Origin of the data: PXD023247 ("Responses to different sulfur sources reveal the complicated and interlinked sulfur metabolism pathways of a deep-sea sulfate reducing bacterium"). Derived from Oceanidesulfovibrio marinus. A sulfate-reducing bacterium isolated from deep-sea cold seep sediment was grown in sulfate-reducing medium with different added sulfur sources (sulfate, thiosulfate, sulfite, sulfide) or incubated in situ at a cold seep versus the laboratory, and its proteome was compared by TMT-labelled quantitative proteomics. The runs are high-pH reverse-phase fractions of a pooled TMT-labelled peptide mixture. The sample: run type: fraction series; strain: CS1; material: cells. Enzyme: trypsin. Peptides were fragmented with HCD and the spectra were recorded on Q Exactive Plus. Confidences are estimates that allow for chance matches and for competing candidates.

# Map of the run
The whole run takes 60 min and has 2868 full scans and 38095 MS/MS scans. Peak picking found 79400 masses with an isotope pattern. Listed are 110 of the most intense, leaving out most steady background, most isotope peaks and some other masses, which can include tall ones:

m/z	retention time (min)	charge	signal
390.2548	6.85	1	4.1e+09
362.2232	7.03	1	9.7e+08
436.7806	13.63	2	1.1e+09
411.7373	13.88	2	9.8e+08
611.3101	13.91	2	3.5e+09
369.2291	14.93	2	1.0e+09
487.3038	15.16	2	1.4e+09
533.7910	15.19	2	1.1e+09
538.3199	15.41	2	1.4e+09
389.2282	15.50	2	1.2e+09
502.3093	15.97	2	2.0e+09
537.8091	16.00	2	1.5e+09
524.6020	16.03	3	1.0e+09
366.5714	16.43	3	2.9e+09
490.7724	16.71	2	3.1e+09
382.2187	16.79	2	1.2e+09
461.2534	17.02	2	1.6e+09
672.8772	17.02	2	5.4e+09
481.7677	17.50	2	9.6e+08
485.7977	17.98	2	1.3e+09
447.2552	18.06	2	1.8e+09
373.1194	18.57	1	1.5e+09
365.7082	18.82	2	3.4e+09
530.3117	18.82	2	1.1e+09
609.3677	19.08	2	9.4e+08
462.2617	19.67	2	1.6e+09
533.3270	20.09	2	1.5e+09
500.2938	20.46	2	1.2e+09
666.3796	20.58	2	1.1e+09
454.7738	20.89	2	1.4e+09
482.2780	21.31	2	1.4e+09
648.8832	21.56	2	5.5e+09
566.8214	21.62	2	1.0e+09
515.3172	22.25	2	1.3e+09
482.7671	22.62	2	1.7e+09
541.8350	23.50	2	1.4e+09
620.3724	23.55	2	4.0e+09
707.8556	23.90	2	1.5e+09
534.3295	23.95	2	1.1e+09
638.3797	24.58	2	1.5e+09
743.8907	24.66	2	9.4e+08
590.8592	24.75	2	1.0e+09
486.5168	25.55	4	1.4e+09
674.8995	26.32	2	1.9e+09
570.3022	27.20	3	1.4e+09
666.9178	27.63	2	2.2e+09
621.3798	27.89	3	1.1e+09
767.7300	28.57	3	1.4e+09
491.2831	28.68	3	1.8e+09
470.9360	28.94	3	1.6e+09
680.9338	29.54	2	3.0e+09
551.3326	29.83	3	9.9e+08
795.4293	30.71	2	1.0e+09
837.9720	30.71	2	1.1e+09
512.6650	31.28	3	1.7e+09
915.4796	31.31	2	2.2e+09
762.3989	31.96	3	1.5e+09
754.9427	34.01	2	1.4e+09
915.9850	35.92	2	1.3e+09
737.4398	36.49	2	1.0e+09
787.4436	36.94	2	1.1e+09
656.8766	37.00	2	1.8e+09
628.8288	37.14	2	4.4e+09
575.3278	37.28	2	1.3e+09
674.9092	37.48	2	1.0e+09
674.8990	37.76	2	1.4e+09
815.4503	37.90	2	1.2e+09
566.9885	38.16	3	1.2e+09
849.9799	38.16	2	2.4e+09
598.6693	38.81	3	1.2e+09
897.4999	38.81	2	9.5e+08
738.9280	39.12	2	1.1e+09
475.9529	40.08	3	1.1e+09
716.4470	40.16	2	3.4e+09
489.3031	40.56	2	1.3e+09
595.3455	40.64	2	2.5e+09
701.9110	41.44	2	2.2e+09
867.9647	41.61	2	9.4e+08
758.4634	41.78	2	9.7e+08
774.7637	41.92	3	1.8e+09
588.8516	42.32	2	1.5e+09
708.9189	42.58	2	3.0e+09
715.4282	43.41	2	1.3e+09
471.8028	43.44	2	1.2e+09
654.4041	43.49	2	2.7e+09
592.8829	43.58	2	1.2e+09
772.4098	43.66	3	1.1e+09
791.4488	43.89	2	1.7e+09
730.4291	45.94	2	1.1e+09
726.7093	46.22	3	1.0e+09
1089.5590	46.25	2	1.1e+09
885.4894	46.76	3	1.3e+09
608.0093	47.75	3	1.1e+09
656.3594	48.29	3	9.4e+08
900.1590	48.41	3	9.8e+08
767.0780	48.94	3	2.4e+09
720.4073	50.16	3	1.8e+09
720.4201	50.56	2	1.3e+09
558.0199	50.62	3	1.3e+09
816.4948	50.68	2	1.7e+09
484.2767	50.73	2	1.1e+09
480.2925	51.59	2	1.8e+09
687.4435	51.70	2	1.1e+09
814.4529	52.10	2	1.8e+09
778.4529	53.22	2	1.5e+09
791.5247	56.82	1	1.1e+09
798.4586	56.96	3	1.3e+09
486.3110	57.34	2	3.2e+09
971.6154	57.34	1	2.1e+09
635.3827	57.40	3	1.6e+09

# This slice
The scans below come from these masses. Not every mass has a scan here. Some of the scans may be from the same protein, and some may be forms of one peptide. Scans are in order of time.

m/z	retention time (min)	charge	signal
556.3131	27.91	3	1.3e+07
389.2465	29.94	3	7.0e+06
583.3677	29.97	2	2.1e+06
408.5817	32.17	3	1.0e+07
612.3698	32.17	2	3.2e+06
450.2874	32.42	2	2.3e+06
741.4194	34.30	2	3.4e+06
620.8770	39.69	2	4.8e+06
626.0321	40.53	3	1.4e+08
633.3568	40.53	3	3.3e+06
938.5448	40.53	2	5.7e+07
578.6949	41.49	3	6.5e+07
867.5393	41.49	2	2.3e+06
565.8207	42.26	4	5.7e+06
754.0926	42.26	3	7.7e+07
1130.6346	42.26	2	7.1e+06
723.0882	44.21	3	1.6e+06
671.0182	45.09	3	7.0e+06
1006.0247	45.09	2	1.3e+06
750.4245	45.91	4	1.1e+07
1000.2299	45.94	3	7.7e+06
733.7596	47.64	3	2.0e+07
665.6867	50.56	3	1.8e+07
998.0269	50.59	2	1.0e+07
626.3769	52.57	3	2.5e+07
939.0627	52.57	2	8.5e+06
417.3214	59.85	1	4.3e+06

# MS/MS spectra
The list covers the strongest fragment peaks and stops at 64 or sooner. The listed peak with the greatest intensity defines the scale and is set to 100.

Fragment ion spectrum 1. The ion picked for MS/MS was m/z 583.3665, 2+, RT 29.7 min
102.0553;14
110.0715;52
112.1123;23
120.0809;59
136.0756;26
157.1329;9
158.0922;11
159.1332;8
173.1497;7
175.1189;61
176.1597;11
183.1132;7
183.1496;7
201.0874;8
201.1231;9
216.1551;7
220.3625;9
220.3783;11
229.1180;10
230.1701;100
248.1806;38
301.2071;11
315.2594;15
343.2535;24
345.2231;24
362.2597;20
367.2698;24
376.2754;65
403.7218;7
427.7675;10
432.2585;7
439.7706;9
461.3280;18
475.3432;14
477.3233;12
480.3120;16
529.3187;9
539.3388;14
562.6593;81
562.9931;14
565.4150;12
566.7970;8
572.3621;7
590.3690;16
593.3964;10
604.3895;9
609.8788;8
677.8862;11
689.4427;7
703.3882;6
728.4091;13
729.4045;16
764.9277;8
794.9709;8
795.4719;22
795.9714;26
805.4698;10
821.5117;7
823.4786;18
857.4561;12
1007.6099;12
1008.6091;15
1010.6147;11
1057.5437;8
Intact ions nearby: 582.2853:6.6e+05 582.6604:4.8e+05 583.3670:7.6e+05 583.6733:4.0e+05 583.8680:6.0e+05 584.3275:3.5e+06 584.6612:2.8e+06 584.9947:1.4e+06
Likeliest peptide: [TMT6plex]-LHIVEGLR [firm]
Protein: DNA gyrase subunit A (gyrA, A0ABX6NHL1)
Peak identities: whole tag 230.1701, y1 175.1189, immonium H 110.0715, y3 345.2231, b1 343.2535, y7 823.4786, b2 480.3120, a1 315.2594, immonium E 102.0553, y1-NH3 158.0922, y7-H2O 805.4698, b3 593.3964, b6^2+ 439.7706, b5 821.5117

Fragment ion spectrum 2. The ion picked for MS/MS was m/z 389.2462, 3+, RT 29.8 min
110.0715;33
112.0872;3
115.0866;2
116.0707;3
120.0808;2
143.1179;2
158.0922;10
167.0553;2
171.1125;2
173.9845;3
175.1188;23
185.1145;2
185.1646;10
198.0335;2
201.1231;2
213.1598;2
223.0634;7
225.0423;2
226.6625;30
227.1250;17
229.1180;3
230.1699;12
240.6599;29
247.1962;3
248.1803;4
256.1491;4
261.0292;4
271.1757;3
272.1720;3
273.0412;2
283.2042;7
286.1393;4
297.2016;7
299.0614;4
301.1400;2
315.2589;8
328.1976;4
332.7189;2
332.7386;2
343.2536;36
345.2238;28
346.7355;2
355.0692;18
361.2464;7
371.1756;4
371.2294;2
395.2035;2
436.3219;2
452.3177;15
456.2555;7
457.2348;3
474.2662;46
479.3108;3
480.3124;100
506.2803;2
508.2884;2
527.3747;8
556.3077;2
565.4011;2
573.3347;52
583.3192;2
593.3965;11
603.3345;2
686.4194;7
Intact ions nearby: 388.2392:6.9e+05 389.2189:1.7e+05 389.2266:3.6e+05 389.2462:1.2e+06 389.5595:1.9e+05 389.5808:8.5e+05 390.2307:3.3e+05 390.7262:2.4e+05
Same neutral mass as scan 1, in a different charge state and at about the same time. The peaks in common include scan 1's b1, b2, b3, y1 and y3.
Likeliest peptide: [TMT6plex]-LHIVEGLR [firm]
Protein: DNA gyrase subunit A (gyrA, A0ABX6NHL1)
Peak identities: b2 480.3124, y5 573.3347, y4 474.2662, b1 343.2536, immonium H 110.0715, b2^2+ 240.6599, y3 345.2238, y1 175.1188, a2 452.3177, whole tag 230.1699, b3 593.3965, y1-NH3 158.0922, int IV-CO 185.1646, a1 315.2589, b3^2+ 297.2016, y4-H2O 456.2555, y6 686.4194, y3-NH3 328.1976, int VEG 286.1393, y2-NH3 271.1757, int VE 229.1180, immonium R-NH3 112.0872, y4-NH3 457.2348, int VE-CO 201.1231, int IV 213.1598, int GL 171.1125, int GL-CO 143.1179, y5-NH3 556.3077, a3 565.4011, b4^2+ 346.7355

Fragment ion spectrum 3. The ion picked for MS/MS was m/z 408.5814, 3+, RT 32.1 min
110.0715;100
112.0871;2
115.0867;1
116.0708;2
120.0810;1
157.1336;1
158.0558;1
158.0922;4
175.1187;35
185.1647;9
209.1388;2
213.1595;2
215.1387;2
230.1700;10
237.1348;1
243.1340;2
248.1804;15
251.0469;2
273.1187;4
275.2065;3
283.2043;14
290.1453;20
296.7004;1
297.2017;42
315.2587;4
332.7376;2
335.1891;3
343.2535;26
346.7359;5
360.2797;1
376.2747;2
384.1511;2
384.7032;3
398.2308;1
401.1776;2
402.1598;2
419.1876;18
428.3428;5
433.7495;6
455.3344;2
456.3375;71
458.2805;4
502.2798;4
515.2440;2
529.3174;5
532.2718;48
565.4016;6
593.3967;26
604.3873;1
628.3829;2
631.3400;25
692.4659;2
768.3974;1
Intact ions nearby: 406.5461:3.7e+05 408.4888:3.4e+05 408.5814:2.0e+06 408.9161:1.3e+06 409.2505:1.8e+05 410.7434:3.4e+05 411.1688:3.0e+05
Likeliest peptide: [TMT6plex]-LLHVIEDR [firm]
Protein: Hydrogenase (DQK91_14380, A0A6P1ZEV2)
Peak identities: immonium H 110.0715, b2 456.3375, y4 532.2718, b3^2+ 297.2017, y1 175.1187, b1 343.2535, b3 593.3967, y5 631.3400, y2 290.1453, y3 419.1876, whole tag 230.1700, int VI-CO 185.1647, a3 565.4016, b4^2+ 346.7359, a2 428.3428, y2-NH3 273.1187, a1 315.2587, y1-NH3 158.0922, y6^2+ 384.7032, y3-NH3 402.1598, int VI 213.1595, int HV-CO 209.1388, immonium R-NH3 112.0871, int IE 243.1340, y3-H2O 401.1776, int IE-CO 215.1387, b4 692.4659, y4-NH3 515.2440, int HV 237.1348, y6 768.3974

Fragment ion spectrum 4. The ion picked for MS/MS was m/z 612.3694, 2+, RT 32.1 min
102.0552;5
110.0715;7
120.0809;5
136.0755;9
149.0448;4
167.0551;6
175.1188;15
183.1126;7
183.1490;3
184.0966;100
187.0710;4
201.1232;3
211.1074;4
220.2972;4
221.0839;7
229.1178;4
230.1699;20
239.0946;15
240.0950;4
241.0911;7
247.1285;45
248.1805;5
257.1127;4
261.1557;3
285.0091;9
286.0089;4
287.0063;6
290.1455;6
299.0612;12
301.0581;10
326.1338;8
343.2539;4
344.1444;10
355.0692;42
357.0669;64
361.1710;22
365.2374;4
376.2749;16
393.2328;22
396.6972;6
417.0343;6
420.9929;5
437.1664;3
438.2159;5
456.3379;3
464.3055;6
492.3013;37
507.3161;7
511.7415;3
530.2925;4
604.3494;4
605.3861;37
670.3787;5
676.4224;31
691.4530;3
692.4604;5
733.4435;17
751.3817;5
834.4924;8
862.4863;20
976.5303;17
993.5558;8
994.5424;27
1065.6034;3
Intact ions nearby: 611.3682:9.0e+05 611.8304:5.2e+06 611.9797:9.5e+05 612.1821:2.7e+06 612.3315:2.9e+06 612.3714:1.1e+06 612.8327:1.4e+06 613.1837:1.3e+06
The same neutral mass as scan 3, in a different charge state and at about the same time. Shared peaks include that scan's b1, b2, b4, y1 and y2.
Likeliest peptide: [TMT6plex]-LLHVIEDR [good]
Protein: Hydrogenase (DQK91_14380, A0A6P1ZEV2)
Peak identities: whole tag 230.1699, y1 175.1188, immonium H 110.0715, y2 290.1455, b4 692.4604, immonium E 102.0552, b1 343.2539, b2 456.3379

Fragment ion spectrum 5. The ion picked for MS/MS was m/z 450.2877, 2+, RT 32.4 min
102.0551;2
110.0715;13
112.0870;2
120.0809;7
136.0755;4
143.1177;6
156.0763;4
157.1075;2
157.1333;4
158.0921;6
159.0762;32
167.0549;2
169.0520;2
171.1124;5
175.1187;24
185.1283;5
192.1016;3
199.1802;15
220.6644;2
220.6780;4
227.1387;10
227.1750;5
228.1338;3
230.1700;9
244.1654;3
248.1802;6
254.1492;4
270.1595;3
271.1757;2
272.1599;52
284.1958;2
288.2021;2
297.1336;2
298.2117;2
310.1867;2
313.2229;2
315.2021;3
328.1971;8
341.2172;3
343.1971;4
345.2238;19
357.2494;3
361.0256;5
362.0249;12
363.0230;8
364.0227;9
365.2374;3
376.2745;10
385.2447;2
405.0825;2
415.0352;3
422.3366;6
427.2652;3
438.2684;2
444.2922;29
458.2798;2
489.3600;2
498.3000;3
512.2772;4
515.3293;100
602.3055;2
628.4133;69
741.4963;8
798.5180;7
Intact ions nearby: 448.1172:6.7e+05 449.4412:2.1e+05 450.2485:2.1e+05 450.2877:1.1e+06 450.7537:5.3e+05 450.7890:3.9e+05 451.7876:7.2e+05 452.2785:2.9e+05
Likeliest peptide: TGLIAVGLR [firm]
Protein: DNA gyrase subunit A (gyrA, A0ABX6NHL1)
Peak identities: y5 515.3293, y6 628.4133, b3 272.1599, b2 159.0762, y4 444.2922, y1 175.1187, y3 345.2238, int LI-CO 199.1802, y3-NH3 328.1971, y7 741.4963, y8 798.5180, y1-NH3 158.0921, int GL-CO 143.1177, int LI 227.1750, int IA 185.1283, int GL 171.1124, b3-H2O 254.1492, int IA-CO 157.1333, y4-NH3 427.2652, a4 357.2494, y5-NH3 498.3000, a3 244.1654, int AVG 228.1338, int IAVG 341.2172, y2 288.2021, int LIA 298.2117, b4 385.2447, int GLI 284.1958, b5-H2O 438.2684, y2-NH3 271.1757, immonium R-NH3 112.0870, y1-H2O 157.1075

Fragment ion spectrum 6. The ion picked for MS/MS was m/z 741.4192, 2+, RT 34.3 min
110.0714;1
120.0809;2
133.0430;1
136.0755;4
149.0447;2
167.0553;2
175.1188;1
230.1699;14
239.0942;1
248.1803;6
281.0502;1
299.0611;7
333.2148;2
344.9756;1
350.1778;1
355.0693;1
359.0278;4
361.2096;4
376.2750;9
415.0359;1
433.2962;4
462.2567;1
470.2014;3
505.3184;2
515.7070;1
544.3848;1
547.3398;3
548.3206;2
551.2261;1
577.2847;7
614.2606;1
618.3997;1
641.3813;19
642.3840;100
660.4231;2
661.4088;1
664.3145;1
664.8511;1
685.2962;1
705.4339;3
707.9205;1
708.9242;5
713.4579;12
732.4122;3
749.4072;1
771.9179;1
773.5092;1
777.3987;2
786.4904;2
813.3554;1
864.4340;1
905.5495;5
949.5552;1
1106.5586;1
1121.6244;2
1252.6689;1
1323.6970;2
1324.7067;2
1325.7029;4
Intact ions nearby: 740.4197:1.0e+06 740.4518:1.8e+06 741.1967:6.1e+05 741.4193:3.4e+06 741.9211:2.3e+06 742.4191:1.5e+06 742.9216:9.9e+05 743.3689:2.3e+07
Likeliest peptide: [TMT6plex]-MTDSISIEK[TMT6plex] [firm]
Protein: DNA gyrase subunit A (gyrA, A0ABX6NHL1)
Peak identities: whole tag 230.1699, y1 376.2750, b3 577.2847, y6 905.5495, b1 361.2096, y4 705.4339, p-H2O^2+ 732.4122, y2 505.3184, y8 1121.6244, b5 777.3987, a1 333.2148, b4 664.3145, b6 864.4340, b8 1106.5586, b2 462.2567, y3 618.3997, a5 749.4072

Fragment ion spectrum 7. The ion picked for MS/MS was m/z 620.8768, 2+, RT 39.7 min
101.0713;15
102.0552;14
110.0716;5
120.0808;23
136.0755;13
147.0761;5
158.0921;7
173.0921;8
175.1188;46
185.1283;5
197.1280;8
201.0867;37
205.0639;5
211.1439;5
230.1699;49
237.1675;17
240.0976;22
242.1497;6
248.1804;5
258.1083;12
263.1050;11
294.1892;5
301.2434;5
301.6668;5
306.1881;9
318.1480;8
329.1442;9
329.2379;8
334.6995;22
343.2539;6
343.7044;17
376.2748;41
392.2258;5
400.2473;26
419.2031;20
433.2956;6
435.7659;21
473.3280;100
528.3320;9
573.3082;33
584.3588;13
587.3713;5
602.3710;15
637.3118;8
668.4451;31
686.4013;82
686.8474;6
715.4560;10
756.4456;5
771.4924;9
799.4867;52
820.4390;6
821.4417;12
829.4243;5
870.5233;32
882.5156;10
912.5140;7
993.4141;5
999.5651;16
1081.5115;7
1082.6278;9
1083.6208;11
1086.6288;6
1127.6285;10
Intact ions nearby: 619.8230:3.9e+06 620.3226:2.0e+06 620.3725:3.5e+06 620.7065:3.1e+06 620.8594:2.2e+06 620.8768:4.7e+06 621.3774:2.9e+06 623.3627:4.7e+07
Likeliest peptide: [TMT6plex]-VEDIPVLAR [firm]
Protein: Hydrogenase (DQK91_14380, A0A6P1ZEV2)
Peak identities: whole tag 230.1699, y1 175.1188, b3 573.3082, y6 668.4451, immonium E 102.0552, b6 882.5156, b1 329.2379, y8 912.5140, y1-NH3 158.0921, a1 301.2434

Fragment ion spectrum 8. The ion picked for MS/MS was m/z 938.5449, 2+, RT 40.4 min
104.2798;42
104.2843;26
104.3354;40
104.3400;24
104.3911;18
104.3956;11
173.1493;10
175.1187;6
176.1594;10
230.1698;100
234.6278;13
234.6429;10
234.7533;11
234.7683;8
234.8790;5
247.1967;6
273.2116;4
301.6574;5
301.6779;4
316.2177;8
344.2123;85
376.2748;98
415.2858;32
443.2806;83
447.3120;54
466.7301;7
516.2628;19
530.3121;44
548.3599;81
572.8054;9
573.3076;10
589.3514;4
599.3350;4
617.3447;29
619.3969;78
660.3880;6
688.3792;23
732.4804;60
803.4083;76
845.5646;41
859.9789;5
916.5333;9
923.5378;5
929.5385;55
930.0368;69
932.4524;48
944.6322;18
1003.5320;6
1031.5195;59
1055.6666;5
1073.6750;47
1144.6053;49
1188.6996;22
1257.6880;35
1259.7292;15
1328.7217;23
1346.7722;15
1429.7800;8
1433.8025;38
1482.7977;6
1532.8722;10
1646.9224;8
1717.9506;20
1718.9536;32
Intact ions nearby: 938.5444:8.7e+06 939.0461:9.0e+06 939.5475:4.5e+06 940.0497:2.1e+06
Likeliest peptide: [TMT6plex]-NVSSADEVILATAK[TMT6plex] [firm]
Protein: DNA gyrase subunit A (gyrA, A0ABX6NHL1)
Peak identities: whole tag 230.1698, y1 376.2748, b1 344.2123, b2 443.2806, y3 548.3599, y4 619.3969, b6 803.4083, p-NH3^2+ 930.0368, y5 732.4804, b8 1031.5195, p-H2O^2+ 929.5385, y2 447.3120, b9 1144.6053, b7 932.4524, y8 1073.6750, b3 530.3121, y6 845.5646, y12 1433.8025, b10 1257.6880, a2 415.2858, b4 617.3447, b11 1328.7217, b5 688.3792, y9 1188.6996, y7 944.6322, y10 1259.7292, y11 1346.7722, y13 1532.8722, a1 316.2177, b12 1429.7800, b13-H2O 1482.7977, a5 660.3880, y8-H2O 1055.6666, b4-H2O 599.3350, a4 589.3514

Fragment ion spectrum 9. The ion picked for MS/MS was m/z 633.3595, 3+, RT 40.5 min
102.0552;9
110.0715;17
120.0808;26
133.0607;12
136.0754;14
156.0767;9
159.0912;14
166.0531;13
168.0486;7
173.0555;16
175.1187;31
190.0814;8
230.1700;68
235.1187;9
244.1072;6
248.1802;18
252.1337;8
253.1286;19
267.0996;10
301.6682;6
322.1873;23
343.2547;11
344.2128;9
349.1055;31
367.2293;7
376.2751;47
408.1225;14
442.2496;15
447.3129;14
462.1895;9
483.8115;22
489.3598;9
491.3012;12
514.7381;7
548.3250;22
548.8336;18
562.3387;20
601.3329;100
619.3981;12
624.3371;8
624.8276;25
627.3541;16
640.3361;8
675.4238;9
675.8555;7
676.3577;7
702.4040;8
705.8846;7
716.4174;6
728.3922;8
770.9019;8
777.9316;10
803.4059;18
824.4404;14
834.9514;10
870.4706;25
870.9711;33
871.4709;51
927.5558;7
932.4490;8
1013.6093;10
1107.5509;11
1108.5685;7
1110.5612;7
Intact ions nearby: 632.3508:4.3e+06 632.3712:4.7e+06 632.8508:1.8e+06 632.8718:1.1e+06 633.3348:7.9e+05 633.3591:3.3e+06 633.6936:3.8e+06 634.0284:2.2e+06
Likeliest peptide: no peptide assigned

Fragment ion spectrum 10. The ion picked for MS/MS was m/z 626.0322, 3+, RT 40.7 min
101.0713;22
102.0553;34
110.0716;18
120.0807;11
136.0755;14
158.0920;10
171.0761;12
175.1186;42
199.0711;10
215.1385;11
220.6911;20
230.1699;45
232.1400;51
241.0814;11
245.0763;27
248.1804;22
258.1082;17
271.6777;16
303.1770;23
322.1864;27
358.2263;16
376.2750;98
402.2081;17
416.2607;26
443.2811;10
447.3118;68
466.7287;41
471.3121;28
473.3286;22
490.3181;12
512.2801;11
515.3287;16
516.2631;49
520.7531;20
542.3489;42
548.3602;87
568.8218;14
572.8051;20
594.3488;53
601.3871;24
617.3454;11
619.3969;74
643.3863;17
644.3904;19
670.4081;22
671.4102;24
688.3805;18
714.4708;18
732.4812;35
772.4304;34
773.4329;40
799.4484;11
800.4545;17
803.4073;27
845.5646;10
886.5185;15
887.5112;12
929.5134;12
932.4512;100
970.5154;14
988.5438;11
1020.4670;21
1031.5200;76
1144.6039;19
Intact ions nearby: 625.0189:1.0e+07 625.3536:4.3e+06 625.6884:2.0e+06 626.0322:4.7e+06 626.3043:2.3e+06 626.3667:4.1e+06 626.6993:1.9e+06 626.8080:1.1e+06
The same neutral mass as scan 8, in a different charge state and at about the same time. Shared peaks include that scan's b8, b9, y1, y2, y3, y4, y5 and y6.
Likeliest peptide: [TMT6plex]-NVSSADEVILATAK[TMT6plex] [firm]
Protein: DNA gyrase subunit A (gyrA, A0ABX6NHL1)
Peak identities: b7 932.4512, y1 376.2750, y3 548.3602, b8 1031.5200, y4 619.3969, y2 447.3118, whole tag 230.1699, y5 732.4812, immonium E 102.0553, b6 803.4073, y4-H2O 601.3871, b9 1144.6039, b5 688.3805, y5-H2O 714.4708, b4 617.3454, y6 845.5646, b2 443.2811

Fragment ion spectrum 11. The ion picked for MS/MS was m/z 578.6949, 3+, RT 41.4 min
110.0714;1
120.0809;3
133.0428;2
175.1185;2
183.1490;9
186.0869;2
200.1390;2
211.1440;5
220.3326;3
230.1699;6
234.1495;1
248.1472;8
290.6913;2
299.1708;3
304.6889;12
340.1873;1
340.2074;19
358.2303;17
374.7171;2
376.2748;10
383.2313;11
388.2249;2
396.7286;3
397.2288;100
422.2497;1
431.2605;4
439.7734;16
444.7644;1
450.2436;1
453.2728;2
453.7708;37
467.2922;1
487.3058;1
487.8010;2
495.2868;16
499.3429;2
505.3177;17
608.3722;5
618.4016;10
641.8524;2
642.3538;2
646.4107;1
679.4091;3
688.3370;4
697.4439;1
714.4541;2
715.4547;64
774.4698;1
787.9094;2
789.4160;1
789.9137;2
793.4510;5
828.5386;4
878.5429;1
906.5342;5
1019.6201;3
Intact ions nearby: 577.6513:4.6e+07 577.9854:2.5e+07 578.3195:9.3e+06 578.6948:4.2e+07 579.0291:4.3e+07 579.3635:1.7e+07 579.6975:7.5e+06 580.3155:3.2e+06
Likeliest peptide: [TMT6plex]-GAHIANLLPLEK[TMT6plex] [firm]
Protein: DNA gyrase subunit A (gyrA, A0ABX6NHL1)
Peak identities: b6^2+ 397.2288, y4 715.4547, b7^2+ 453.7708, b5^2+ 340.2074, y2 505.3177, b2 358.2303, b3 495.2868, b4^2+ 304.6889, y1 376.2748, y3 618.4016, int LP-CO 183.1490, b3^2+ 248.1472, whole tag 230.1699, b6 793.4510, b4 608.3722, b7 906.5342, int LP 211.1440, y5 828.5386, int IAN 299.1708, b8 1019.6201, b5 679.4091, b6-H2O^2+ 388.2249, int LPLE 453.2728, int AN 186.0869, y4-H2O 697.4439, immonium H 110.0714, a3 467.2922, y2-H2O 487.3058, a7 878.5429, b7-H2O^2+ 444.7644, int PLE 340.1873
Probable co-eluting peptide: [TMT6plex]-VLGFQC[Carbamidomethyl]IGAGDVNR (3+), giving y1 175.1185, b3 499.3429, b4 646.4107, y7 688.3370, b5 774.4698

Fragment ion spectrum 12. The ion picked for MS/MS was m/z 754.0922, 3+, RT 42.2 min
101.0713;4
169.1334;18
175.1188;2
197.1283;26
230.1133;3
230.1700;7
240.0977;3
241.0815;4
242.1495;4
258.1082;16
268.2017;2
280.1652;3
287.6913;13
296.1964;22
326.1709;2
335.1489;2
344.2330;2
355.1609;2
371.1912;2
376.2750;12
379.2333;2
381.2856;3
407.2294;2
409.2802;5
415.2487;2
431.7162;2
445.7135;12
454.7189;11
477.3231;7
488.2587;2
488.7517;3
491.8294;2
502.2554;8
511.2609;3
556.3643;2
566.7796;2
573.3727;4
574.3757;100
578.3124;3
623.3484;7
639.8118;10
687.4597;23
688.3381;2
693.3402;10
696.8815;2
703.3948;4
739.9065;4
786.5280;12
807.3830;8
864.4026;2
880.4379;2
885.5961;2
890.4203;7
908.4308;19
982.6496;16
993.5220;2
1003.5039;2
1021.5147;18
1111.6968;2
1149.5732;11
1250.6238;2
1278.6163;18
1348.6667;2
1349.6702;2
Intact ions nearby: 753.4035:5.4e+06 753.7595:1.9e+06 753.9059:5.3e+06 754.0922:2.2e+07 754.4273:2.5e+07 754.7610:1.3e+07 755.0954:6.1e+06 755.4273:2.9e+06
Likeliest peptide: [TMT6plex]-ANYDNTLQEPVVLPTK[TMT6plex] [firm]
Protein: DNA gyrase subunit A (gyrA, A0ABX6NHL1)
Peak identities: y3 574.3757, int PV 197.1283, y4 687.4597, int PVV 296.1964, b6 908.4308, b7 1021.5147, b9 1278.6163, int PV-CO 169.1334, int QE 258.1082, y7 982.6496, y3^2+ 287.6913, y5 786.5280, y1 376.2750, b8 1149.5732, b4 693.3402, b5 807.3830, y2 477.3231, whole tag 230.1700, b6-H2O 890.4203, int PVVL 409.2802, int LQ 242.1495, immonium Q 101.0713, int QE-H2O 240.0977, b3 578.3124, int QE-CO 230.1133, y6 885.5961, b2 415.2487, a7 993.5220, int QEP 355.1609, b7-H2O 1003.5039, y3-H2O 556.3643, int LQE 371.1912, a6 880.4379, int EPV 326.1709, y4^2+ 344.2330, y7^2+ 491.8294, y8 1111.6968, a9 1250.6238

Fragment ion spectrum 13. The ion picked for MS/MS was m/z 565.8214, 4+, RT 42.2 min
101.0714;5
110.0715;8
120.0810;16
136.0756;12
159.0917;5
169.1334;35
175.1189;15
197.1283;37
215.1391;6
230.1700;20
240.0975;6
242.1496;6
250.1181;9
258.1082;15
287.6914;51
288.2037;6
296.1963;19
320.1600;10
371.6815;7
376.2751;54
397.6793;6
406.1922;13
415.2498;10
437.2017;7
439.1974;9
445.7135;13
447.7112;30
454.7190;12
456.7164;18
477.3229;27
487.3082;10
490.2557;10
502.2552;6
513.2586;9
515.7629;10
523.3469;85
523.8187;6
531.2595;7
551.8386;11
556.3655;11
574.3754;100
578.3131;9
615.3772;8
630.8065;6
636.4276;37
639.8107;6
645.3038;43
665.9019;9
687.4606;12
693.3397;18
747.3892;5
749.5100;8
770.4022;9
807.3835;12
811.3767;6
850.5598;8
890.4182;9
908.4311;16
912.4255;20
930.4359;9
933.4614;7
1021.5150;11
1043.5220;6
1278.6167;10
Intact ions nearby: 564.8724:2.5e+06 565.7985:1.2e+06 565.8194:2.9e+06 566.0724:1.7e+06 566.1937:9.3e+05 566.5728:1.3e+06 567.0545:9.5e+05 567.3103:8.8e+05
The same neutral mass as scan 12, at another charge and at about the same time. Recurring here: scan 12's b6, b7, b9, y1, y2, y3, y3^2+ and y4.
Likeliest peptide: [TMT6plex]-ANYDNTLQEPVVLPTK[TMT6plex] [firm]
Protein: DNA gyrase subunit A (gyrA, A0ABX6NHL1)
Peak identities: y3 574.3754, y1 376.2751, y3^2+ 287.6914, y2 477.3229, whole tag 230.1700, int PVV 296.1963, b4 693.3397, b6 908.4311, b5 807.3835, immonium Y 136.0756, y4 687.4606, y3-H2O 556.3655, b7 1021.5150, b9 1278.6167, b2 415.2498, b3 578.3131, b6-H2O 890.4182, immonium Q 101.0714

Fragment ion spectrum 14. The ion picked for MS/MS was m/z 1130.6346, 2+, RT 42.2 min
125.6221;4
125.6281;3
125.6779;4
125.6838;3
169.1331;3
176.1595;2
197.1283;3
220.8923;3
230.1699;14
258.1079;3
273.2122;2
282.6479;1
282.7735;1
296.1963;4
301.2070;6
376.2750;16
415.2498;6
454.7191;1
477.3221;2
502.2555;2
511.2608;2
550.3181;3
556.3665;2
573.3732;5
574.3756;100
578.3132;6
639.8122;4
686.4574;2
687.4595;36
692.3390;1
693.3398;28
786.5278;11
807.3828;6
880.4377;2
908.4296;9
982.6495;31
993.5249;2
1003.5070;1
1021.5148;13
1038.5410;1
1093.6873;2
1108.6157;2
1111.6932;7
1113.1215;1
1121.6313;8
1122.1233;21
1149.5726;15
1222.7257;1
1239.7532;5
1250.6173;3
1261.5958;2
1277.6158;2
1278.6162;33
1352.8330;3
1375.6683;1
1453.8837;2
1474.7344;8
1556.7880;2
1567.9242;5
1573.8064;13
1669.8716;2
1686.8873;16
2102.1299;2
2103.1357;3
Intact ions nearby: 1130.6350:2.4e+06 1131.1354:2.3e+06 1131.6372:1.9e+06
The same neutral mass as scan 12, at another charge and at about the same time. Shared peaks include scan 12's b9, y1, y2, y3, y4, y5, y7 and y8.
Likeliest peptide: [TMT6plex]-ANYDNTLQEPVVLPTK[TMT6plex] [firm]
Protein: DNA gyrase subunit A (gyrA, A0ABX6NHL1)
Peak identities: y3 574.3756, y4 687.4595, b9 1278.6162, y7 982.6495, b4 693.3398, p-NH3^2+ 1122.1233, b13 1686.8873, y1 376.2750, b8 1149.5726, whole tag 230.1699, b7 1021.5148, b12 1573.8064, y5 786.5278, b6 908.4296, p-H2O^2+ 1121.6313, b11 1474.7344, y8 1111.6932, b2 415.2498, b3 578.3132, b1 301.2070, b5 807.3828, y9 1239.7532, y12 1567.9242, int PVV 296.1963, int PV 197.1283, y10 1352.8330, a9 1250.6173, a3 550.3181, int PV-CO 169.1331, int QE 258.1079, a6 880.4377, b9-NH3 1261.5958, y3-H2O 556.3665, a1 273.2122, y2 477.3221, b13-NH3 1669.8716, a7 993.5249, b12-NH3 1556.7880, y8-H2O 1093.6873, y11 1453.8837, b7-H2O 1003.5070, b10 1375.6683, y9-NH3 1222.7257

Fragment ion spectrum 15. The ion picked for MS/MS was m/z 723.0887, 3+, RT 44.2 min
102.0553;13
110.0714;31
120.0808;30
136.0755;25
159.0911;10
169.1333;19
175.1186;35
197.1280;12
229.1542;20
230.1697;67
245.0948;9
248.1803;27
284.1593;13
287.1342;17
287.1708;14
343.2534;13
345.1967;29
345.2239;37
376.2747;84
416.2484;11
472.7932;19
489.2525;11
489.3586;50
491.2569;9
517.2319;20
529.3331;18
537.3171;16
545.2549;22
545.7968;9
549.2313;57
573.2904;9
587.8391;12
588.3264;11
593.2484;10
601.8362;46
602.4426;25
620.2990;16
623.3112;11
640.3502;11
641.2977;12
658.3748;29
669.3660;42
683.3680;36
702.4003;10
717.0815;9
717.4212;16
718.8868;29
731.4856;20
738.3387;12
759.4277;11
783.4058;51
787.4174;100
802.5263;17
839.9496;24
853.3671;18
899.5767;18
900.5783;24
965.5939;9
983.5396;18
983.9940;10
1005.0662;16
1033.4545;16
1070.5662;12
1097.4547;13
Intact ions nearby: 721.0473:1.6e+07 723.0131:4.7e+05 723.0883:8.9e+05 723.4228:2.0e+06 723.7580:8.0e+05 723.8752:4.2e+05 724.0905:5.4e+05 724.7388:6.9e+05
Likeliest peptide: [TMT6plex]-DK[TMT6plex]LEEEYAELIK[TMT6plex] [firm]
Protein: DNA gyrase subunit A (gyrA, A0ABX6NHL1)
Peak identities: y1 376.2747, whole tag 230.1697, b9^2+ 783.4058, y2 489.3586, b6^2+ 601.8362, b7^2+ 683.3680, b8^2+ 718.8868, b1 345.1967, y3 602.4426, immonium Y 136.0755, b10^2+ 839.9496, y4 731.4856, b4^2+ 472.7932, y5 802.5263, b5^2+ 537.3171, p-H2O^3+ M+1 717.4212, immonium E 102.0553, p-H2O^3+ 717.0815, y6 965.5939

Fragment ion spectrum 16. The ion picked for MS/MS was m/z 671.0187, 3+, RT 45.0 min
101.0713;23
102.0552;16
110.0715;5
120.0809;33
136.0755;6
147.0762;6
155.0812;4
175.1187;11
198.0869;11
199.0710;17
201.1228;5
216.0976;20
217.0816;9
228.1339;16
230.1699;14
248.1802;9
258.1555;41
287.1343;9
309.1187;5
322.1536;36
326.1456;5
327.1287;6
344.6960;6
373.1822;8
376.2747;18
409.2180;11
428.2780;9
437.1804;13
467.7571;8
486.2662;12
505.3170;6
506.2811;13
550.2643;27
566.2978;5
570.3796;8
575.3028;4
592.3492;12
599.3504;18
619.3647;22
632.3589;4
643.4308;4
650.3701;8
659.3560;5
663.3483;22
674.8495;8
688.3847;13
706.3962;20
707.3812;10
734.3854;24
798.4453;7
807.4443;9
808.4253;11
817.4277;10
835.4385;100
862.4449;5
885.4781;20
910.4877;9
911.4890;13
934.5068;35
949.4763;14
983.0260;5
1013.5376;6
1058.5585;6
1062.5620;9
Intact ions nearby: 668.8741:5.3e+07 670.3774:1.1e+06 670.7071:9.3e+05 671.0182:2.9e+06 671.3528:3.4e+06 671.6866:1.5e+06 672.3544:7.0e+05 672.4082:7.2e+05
Likeliest peptide: [TMT6plex]-FELSEVQSQAILDM[Oxidation]R [firm]
Protein: DNA gyrase subunit A (gyrA, A0ABX6NHL1)
Peak identities: b5 835.4385, y2-CH4SO 258.1555, y2 322.1536, b6 934.5068, immonium F 120.0809, y4 550.2643, y6 734.3854, immonium Q 101.0713, y5 663.3483, b3 619.3647, y8-CH4SO 885.4781, b4 706.3962, int QS 216.0976, y5-CH4SO 599.3504, int SE-H2O 199.0710, immonium E 102.0552, int VQ 228.1339, whole tag 230.1699, y8 949.4763, y3 437.1804, b2 506.2811, b4-H2O 688.3847, y4-CH4SO 486.2662, y1 175.1187, int QS-H2O 198.0869, b5-H2O 817.4277, a5 807.4443, int SQA 287.1343, int SE 217.0816, b7 1062.5620, y3-CH4SO 373.1822, y7-CH4SO 798.4453, y9-CH4SO 1013.5376, y7 862.4449, int LS 201.1228

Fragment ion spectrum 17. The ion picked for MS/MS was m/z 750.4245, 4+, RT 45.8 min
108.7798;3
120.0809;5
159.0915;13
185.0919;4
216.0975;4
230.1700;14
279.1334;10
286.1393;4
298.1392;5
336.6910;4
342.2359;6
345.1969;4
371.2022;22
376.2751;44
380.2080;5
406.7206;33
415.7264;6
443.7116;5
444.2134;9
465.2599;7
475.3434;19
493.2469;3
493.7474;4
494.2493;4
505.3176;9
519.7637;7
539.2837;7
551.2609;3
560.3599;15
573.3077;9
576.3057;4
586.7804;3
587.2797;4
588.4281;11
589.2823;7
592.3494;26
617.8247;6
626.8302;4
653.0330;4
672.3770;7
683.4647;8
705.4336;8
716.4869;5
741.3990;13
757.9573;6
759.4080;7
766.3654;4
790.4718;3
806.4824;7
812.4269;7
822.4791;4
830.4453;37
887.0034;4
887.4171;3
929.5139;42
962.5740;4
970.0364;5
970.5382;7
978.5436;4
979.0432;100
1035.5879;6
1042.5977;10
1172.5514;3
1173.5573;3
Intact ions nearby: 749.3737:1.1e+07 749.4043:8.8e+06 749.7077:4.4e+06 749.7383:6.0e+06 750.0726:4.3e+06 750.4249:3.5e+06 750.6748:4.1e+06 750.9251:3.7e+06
Likeliest peptide: [TMT6plex]-DEVVSAVIPSEETRPQILTISEK[TMT6plex] [firm]
Protein: DNA gyrase subunit A (gyrA, A0ABX6NHL1)
Peak identities: y15^2+ 979.0432, y1 376.2751, b7 929.5139, b6 830.4453, y3 592.3494, whole tag 230.1700, b5-H2O 741.3990, b8 1042.5977, b3 573.3077, y2 505.3176, y4 705.4336, y5 806.4824, b4 672.3770, b5 759.4080, b6-H2O 812.4269, y15-NH3^2+ 970.5382, y16^2+ 1035.5879, y11^2+ 757.9573, y15-H2O^2+ 970.0364, b1 345.1969, y15^3+ 653.0330, y13^2+ 887.0034, y12^2+ 822.4791, int PS 185.0919

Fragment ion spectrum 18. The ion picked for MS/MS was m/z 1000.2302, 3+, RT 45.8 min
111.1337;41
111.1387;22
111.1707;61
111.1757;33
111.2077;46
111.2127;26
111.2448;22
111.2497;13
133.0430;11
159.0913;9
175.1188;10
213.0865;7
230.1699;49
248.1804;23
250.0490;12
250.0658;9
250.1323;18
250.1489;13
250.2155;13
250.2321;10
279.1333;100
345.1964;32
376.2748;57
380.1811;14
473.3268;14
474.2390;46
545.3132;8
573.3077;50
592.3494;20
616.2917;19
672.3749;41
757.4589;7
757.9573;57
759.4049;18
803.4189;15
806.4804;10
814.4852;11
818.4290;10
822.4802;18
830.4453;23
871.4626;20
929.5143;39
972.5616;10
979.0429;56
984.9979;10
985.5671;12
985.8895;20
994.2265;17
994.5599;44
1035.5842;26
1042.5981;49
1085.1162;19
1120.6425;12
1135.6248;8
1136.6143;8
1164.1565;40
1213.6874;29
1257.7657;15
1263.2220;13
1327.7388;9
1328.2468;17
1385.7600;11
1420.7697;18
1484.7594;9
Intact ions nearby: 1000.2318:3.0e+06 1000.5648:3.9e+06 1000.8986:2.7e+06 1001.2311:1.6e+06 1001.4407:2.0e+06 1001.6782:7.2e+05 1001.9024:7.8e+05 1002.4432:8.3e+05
Same neutral mass as scan 17, in a different charge state and at about the same time. The peaks in common include scan 17's b8, y1, y3, y5, y11^2+, y12^2+, y15^2+ and y16^2+.
Likeliest peptide: [TMT6plex]-DEVVSAVIPSEETRPQILTISEK[TMT6plex] [firm]
Protein: DNA gyrase subunit A (gyrA, A0ABX6NHL1)
Peak identities: y1 376.2748, y11^2+ 757.9573, y15^2+ 979.0429, b3 573.3077, b8 1042.5981, whole tag 230.1699, b2 474.2390, p-NH3^3+ 994.5599, b4 672.3749, y19^2+ 1164.1565, b7 929.5143, b1 345.1964, y20^2+ 1213.6874, y16^2+ 1035.5842, b6 830.4453, y3 592.3494, b14^2+ 871.4626, y17^2+ 1085.1162, b5 759.4049, y12^2+ 822.4802, p-H2O^3+ 994.2265, y22^2+ M+1 1328.2468, y9 1257.7657, y21^2+ 1263.2220, y18^2+ 1120.6425, y5 806.4804, b12 1484.7594, y22^2+ 1327.7388, a3 545.3132

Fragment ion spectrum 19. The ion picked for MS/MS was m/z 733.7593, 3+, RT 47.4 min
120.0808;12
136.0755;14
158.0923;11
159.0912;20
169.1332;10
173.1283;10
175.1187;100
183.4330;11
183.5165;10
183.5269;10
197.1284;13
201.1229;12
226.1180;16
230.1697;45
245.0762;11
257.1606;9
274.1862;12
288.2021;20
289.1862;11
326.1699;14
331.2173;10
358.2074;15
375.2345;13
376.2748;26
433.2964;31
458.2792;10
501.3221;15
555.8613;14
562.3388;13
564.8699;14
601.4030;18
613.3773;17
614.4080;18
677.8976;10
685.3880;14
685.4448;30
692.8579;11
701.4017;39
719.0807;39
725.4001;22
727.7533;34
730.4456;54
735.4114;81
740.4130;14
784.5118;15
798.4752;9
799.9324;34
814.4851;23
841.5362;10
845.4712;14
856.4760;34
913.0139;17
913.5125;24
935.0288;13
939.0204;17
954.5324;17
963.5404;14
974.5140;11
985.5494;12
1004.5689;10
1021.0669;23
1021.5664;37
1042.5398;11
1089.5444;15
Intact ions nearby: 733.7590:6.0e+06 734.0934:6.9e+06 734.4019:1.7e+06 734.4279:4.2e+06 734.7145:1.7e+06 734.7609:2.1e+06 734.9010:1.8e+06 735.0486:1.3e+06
Likeliest peptide: [TMT6plex]-TGLIAVGLRDEDELITVR [firm]
Protein: DNA gyrase subunit A (gyrA, A0ABX6NHL1)
Peak identities: y1 175.1187, b12^2+ 735.4114, y6 730.4456, whole tag 230.1697, p-H2O^3+ 727.7533, b13^2+ 799.9324, b14^2+ 856.4760, b5 685.4448, b15^2+ M+1 913.5125, b4 614.4080, y5 601.4030, b16-H2O^2+ 954.5324, b15^2+ 913.0139, b10^2+ 613.3773, b3 501.3221, b6 784.5118, y9 1089.5444, y3-NH3 358.2074, b9^2+ 555.8613, b16^2+ 963.5404, y7 845.4712, y3 375.2345, y17^2+ 935.0288, y2 274.1862, int TV 201.1229, y1-NH3 158.0923, y8 974.5140, int DE 245.0762, b7 841.5362, b11^2+ 677.8976, int TV-CO 173.1283, b1 331.2173, b17-NH3^2+ 1004.5689, y2-NH3 257.1606

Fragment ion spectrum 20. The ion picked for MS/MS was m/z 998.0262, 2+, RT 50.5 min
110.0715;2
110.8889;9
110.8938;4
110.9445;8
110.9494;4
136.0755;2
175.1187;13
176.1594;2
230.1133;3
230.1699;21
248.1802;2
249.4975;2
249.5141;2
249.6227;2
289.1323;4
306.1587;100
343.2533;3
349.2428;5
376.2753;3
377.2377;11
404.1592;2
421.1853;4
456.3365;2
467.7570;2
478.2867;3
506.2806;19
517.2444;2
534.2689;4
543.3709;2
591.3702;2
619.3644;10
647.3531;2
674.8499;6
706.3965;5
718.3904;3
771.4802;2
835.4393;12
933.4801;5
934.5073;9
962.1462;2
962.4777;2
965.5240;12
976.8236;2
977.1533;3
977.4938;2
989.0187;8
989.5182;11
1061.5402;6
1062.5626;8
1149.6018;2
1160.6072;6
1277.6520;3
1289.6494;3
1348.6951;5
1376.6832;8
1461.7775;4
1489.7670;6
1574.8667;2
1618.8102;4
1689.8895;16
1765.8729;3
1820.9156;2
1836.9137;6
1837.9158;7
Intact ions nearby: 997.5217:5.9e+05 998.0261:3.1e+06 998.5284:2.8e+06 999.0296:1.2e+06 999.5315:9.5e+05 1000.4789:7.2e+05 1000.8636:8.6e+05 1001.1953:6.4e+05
Against scan 16, this peptide measures about 16.00 Da lighter. Shared peaks include scan 16's b2, b3, b4, b5, b6, b7 and y1. Moved by the same mass: scan 16's y2 to 306.1587, y3 to 421.1853, y4 to 534.2689, y5 to 647.3531, y6 to 718.3904.
Likeliest peptide: [TMT6plex]-FELSEVQSQAILDMR [firm]
Protein: DNA gyrase subunit A (gyrA, A0ABX6NHL1)
Peak identities: y2 306.1587, whole tag 230.1699, b2 506.2806, b13 1689.8895, y1 175.1187, b5 835.4393, b1 377.2377, p-NH3^2+ 989.5182, b3 619.3644, b6 934.5073, y12 1376.6832, b7 1062.5626, p-H2O^2+ 989.0187, y10 1160.6072, y9 1061.5402, y13 1489.7670, b4 706.3965, y8 933.4801, a1 349.2428, b10 1348.6951, b11 1461.7775, y2-NH3 289.1323, y14 1618.8102, y3 421.1853, y4 534.2689, y11 1289.6494, y6 718.3904, b9 1277.6520, a2 478.2867, b8 1149.6018, a3 591.3702, b12 1574.8667, y3-NH3 404.1592, y5 647.3531, y4-NH3 517.2444, b14 1820.9156

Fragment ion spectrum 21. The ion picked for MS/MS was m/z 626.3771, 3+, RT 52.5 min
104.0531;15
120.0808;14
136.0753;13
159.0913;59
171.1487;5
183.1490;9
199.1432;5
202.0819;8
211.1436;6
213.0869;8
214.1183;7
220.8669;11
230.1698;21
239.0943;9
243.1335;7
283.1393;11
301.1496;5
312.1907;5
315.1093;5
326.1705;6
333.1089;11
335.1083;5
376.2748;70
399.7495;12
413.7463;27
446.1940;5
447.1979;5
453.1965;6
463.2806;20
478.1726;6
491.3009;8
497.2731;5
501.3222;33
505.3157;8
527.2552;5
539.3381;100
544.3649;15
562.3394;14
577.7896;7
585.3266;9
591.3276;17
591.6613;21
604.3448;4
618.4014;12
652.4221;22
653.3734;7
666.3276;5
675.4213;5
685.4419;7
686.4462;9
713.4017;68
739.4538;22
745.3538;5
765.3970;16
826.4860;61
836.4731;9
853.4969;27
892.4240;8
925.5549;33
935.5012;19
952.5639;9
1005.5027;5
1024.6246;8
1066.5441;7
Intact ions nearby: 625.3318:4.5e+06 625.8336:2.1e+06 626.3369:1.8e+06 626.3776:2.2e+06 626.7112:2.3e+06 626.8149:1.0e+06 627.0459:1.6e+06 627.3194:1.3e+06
Likeliest peptide: [TMT6plex]-GTIPDIVVNSLYK[TMT6plex] [firm]
Protein: DNA gyrase subunit A (gyrA, A0ABX6NHL1)
Peak identities: y2 539.3381, y1 376.2748, b5 713.4017, b6 826.4860, b7 925.5549, b3 501.3222, y5 853.4969, y4 739.4538, y3 652.4221, whole tag 230.1698, immonium Y 136.0753, int VNS-H2O 283.1393, y6 952.5639, y5-NH3 836.4731, int IP-CO 183.1490, int PD 213.0869, b8 1024.6246, int NS 202.0819, int VN 214.1183, int IP 211.1436, int IPD 326.1705, int TIP 312.1907, int VNS 301.1496, int VV 199.1432, int VV-CO 171.1487

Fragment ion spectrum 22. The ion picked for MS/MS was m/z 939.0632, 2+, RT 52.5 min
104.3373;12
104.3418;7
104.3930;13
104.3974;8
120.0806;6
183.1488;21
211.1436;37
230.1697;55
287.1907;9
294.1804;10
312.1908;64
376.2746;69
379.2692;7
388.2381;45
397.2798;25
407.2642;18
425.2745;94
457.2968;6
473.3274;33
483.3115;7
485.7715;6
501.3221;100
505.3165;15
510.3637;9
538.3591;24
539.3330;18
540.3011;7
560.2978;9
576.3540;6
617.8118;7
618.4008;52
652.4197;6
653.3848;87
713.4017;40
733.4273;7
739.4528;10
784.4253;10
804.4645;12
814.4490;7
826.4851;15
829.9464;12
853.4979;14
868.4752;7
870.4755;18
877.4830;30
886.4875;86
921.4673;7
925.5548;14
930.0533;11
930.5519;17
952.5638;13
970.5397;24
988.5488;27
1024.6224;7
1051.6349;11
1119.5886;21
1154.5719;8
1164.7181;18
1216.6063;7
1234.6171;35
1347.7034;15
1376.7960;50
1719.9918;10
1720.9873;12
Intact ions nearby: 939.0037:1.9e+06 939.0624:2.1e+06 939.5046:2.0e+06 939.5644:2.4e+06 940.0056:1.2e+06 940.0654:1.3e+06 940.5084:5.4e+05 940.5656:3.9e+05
Same neutral mass as scan 21, in a different charge state and at about the same time. Shared peaks include that scan's b7, b8, y1, y2, y3, y4, y5 and y6.
Likeliest peptide: [TMT6plex]-GTIPDIVVNSLYK[TMT6plex] [firm]
Protein: DNA gyrase subunit A (gyrA, A0ABX6NHL1)
Peak identities: b3 501.3221, y1 376.2746, int TIP 312.1908, whole tag 230.1697, y10 1376.7960, b2 388.2381, b5 713.4017, a3 473.3274, y2 539.3330, y8 1164.7181, p-NH3^2+ 930.5519, b6 826.4851, b7 925.5548, y5 853.4979, y6 952.5638, p-H2O^2+ 930.0533, y7 1051.6349, y4 739.4528, int TIP-H2O 294.1804, b1 287.1907, b8 1024.6224, b3-H2O 483.3115, y3 652.4197

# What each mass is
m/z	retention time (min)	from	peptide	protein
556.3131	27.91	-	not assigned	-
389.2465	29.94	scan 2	[TMT6plex]-LHIVEGLR	gyrA
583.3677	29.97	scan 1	[TMT6plex]-LHIVEGLR	gyrA
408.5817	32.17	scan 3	[TMT6plex]-LLHVIEDR	Hydrogenase (A0A6P1ZEV2)
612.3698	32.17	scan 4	[TMT6plex]-LLHVIEDR	Hydrogenase (A0A6P1ZEV2)
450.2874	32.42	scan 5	TGLIAVGLR	gyrA
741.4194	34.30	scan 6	[TMT6plex]-MTDSISIEK[TMT6plex]	gyrA
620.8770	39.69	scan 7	[TMT6plex]-VEDIPVLAR	Hydrogenase (A0A6P1ZEV2)
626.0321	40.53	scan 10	[TMT6plex]-NVSSADEVILATAK[TMT6plex]	gyrA
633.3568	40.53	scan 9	not assigned	-
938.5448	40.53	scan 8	[TMT6plex]-NVSSADEVILATAK[TMT6plex]	gyrA
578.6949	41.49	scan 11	[TMT6plex]-GAHIANLLPLEK[TMT6plex]	gyrA
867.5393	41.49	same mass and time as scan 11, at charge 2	[TMT6plex]-GAHIANLLPLEK[TMT6plex]	gyrA
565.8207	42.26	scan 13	[TMT6plex]-ANYDNTLQEPVVLPTK[TMT6plex]	gyrA
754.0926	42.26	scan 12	[TMT6plex]-ANYDNTLQEPVVLPTK[TMT6plex]	gyrA
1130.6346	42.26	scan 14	[TMT6plex]-ANYDNTLQEPVVLPTK[TMT6plex]	gyrA
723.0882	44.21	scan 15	[TMT6plex]-DK[TMT6plex]LEEEYAELIK[TMT6plex]	gyrA
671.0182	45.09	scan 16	[TMT6plex]-FELSEVQSQAILDM[Oxidation]R	gyrA
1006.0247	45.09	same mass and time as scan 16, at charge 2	[TMT6plex]-FELSEVQSQAILDM[Oxidation]R	gyrA
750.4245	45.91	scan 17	[TMT6plex]-DEVVSAVIPSEETRPQILTISEK[TMT6plex]	gyrA
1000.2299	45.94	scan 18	[TMT6plex]-DEVVSAVIPSEETRPQILTISEK[TMT6plex]	gyrA
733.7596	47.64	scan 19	[TMT6plex]-TGLIAVGLRDEDELITVR	gyrA
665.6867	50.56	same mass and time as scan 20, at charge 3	[TMT6plex]-FELSEVQSQAILDMR	gyrA
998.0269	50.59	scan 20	[TMT6plex]-FELSEVQSQAILDMR	gyrA
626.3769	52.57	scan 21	[TMT6plex]-GTIPDIVVNSLYK[TMT6plex]	gyrA
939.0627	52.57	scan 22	[TMT6plex]-GTIPDIVVNSLYK[TMT6plex]	gyrA
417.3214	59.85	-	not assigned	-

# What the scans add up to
- Scans 1, 2, 5, 6, 8, 10, 11, 12, 13, 14, 15, 16, 17, 18, 19, 20, 21 and 22: 11 peptides of DNA gyrase subunit A (gyrA, A0ABX6NHL1). These scans cover residues 1-9, 141-156, 303-315, 370-377, 407-421, 431-442, 576-587, 629-660 and 690-712 of its 806 residues.
- Scans 3, 4 and 7: 2 peptides of Hydrogenase (DQK91_14380, A0A6P1ZEV2). These scans cover residues 310-317 and 373-381 of its 525 residues.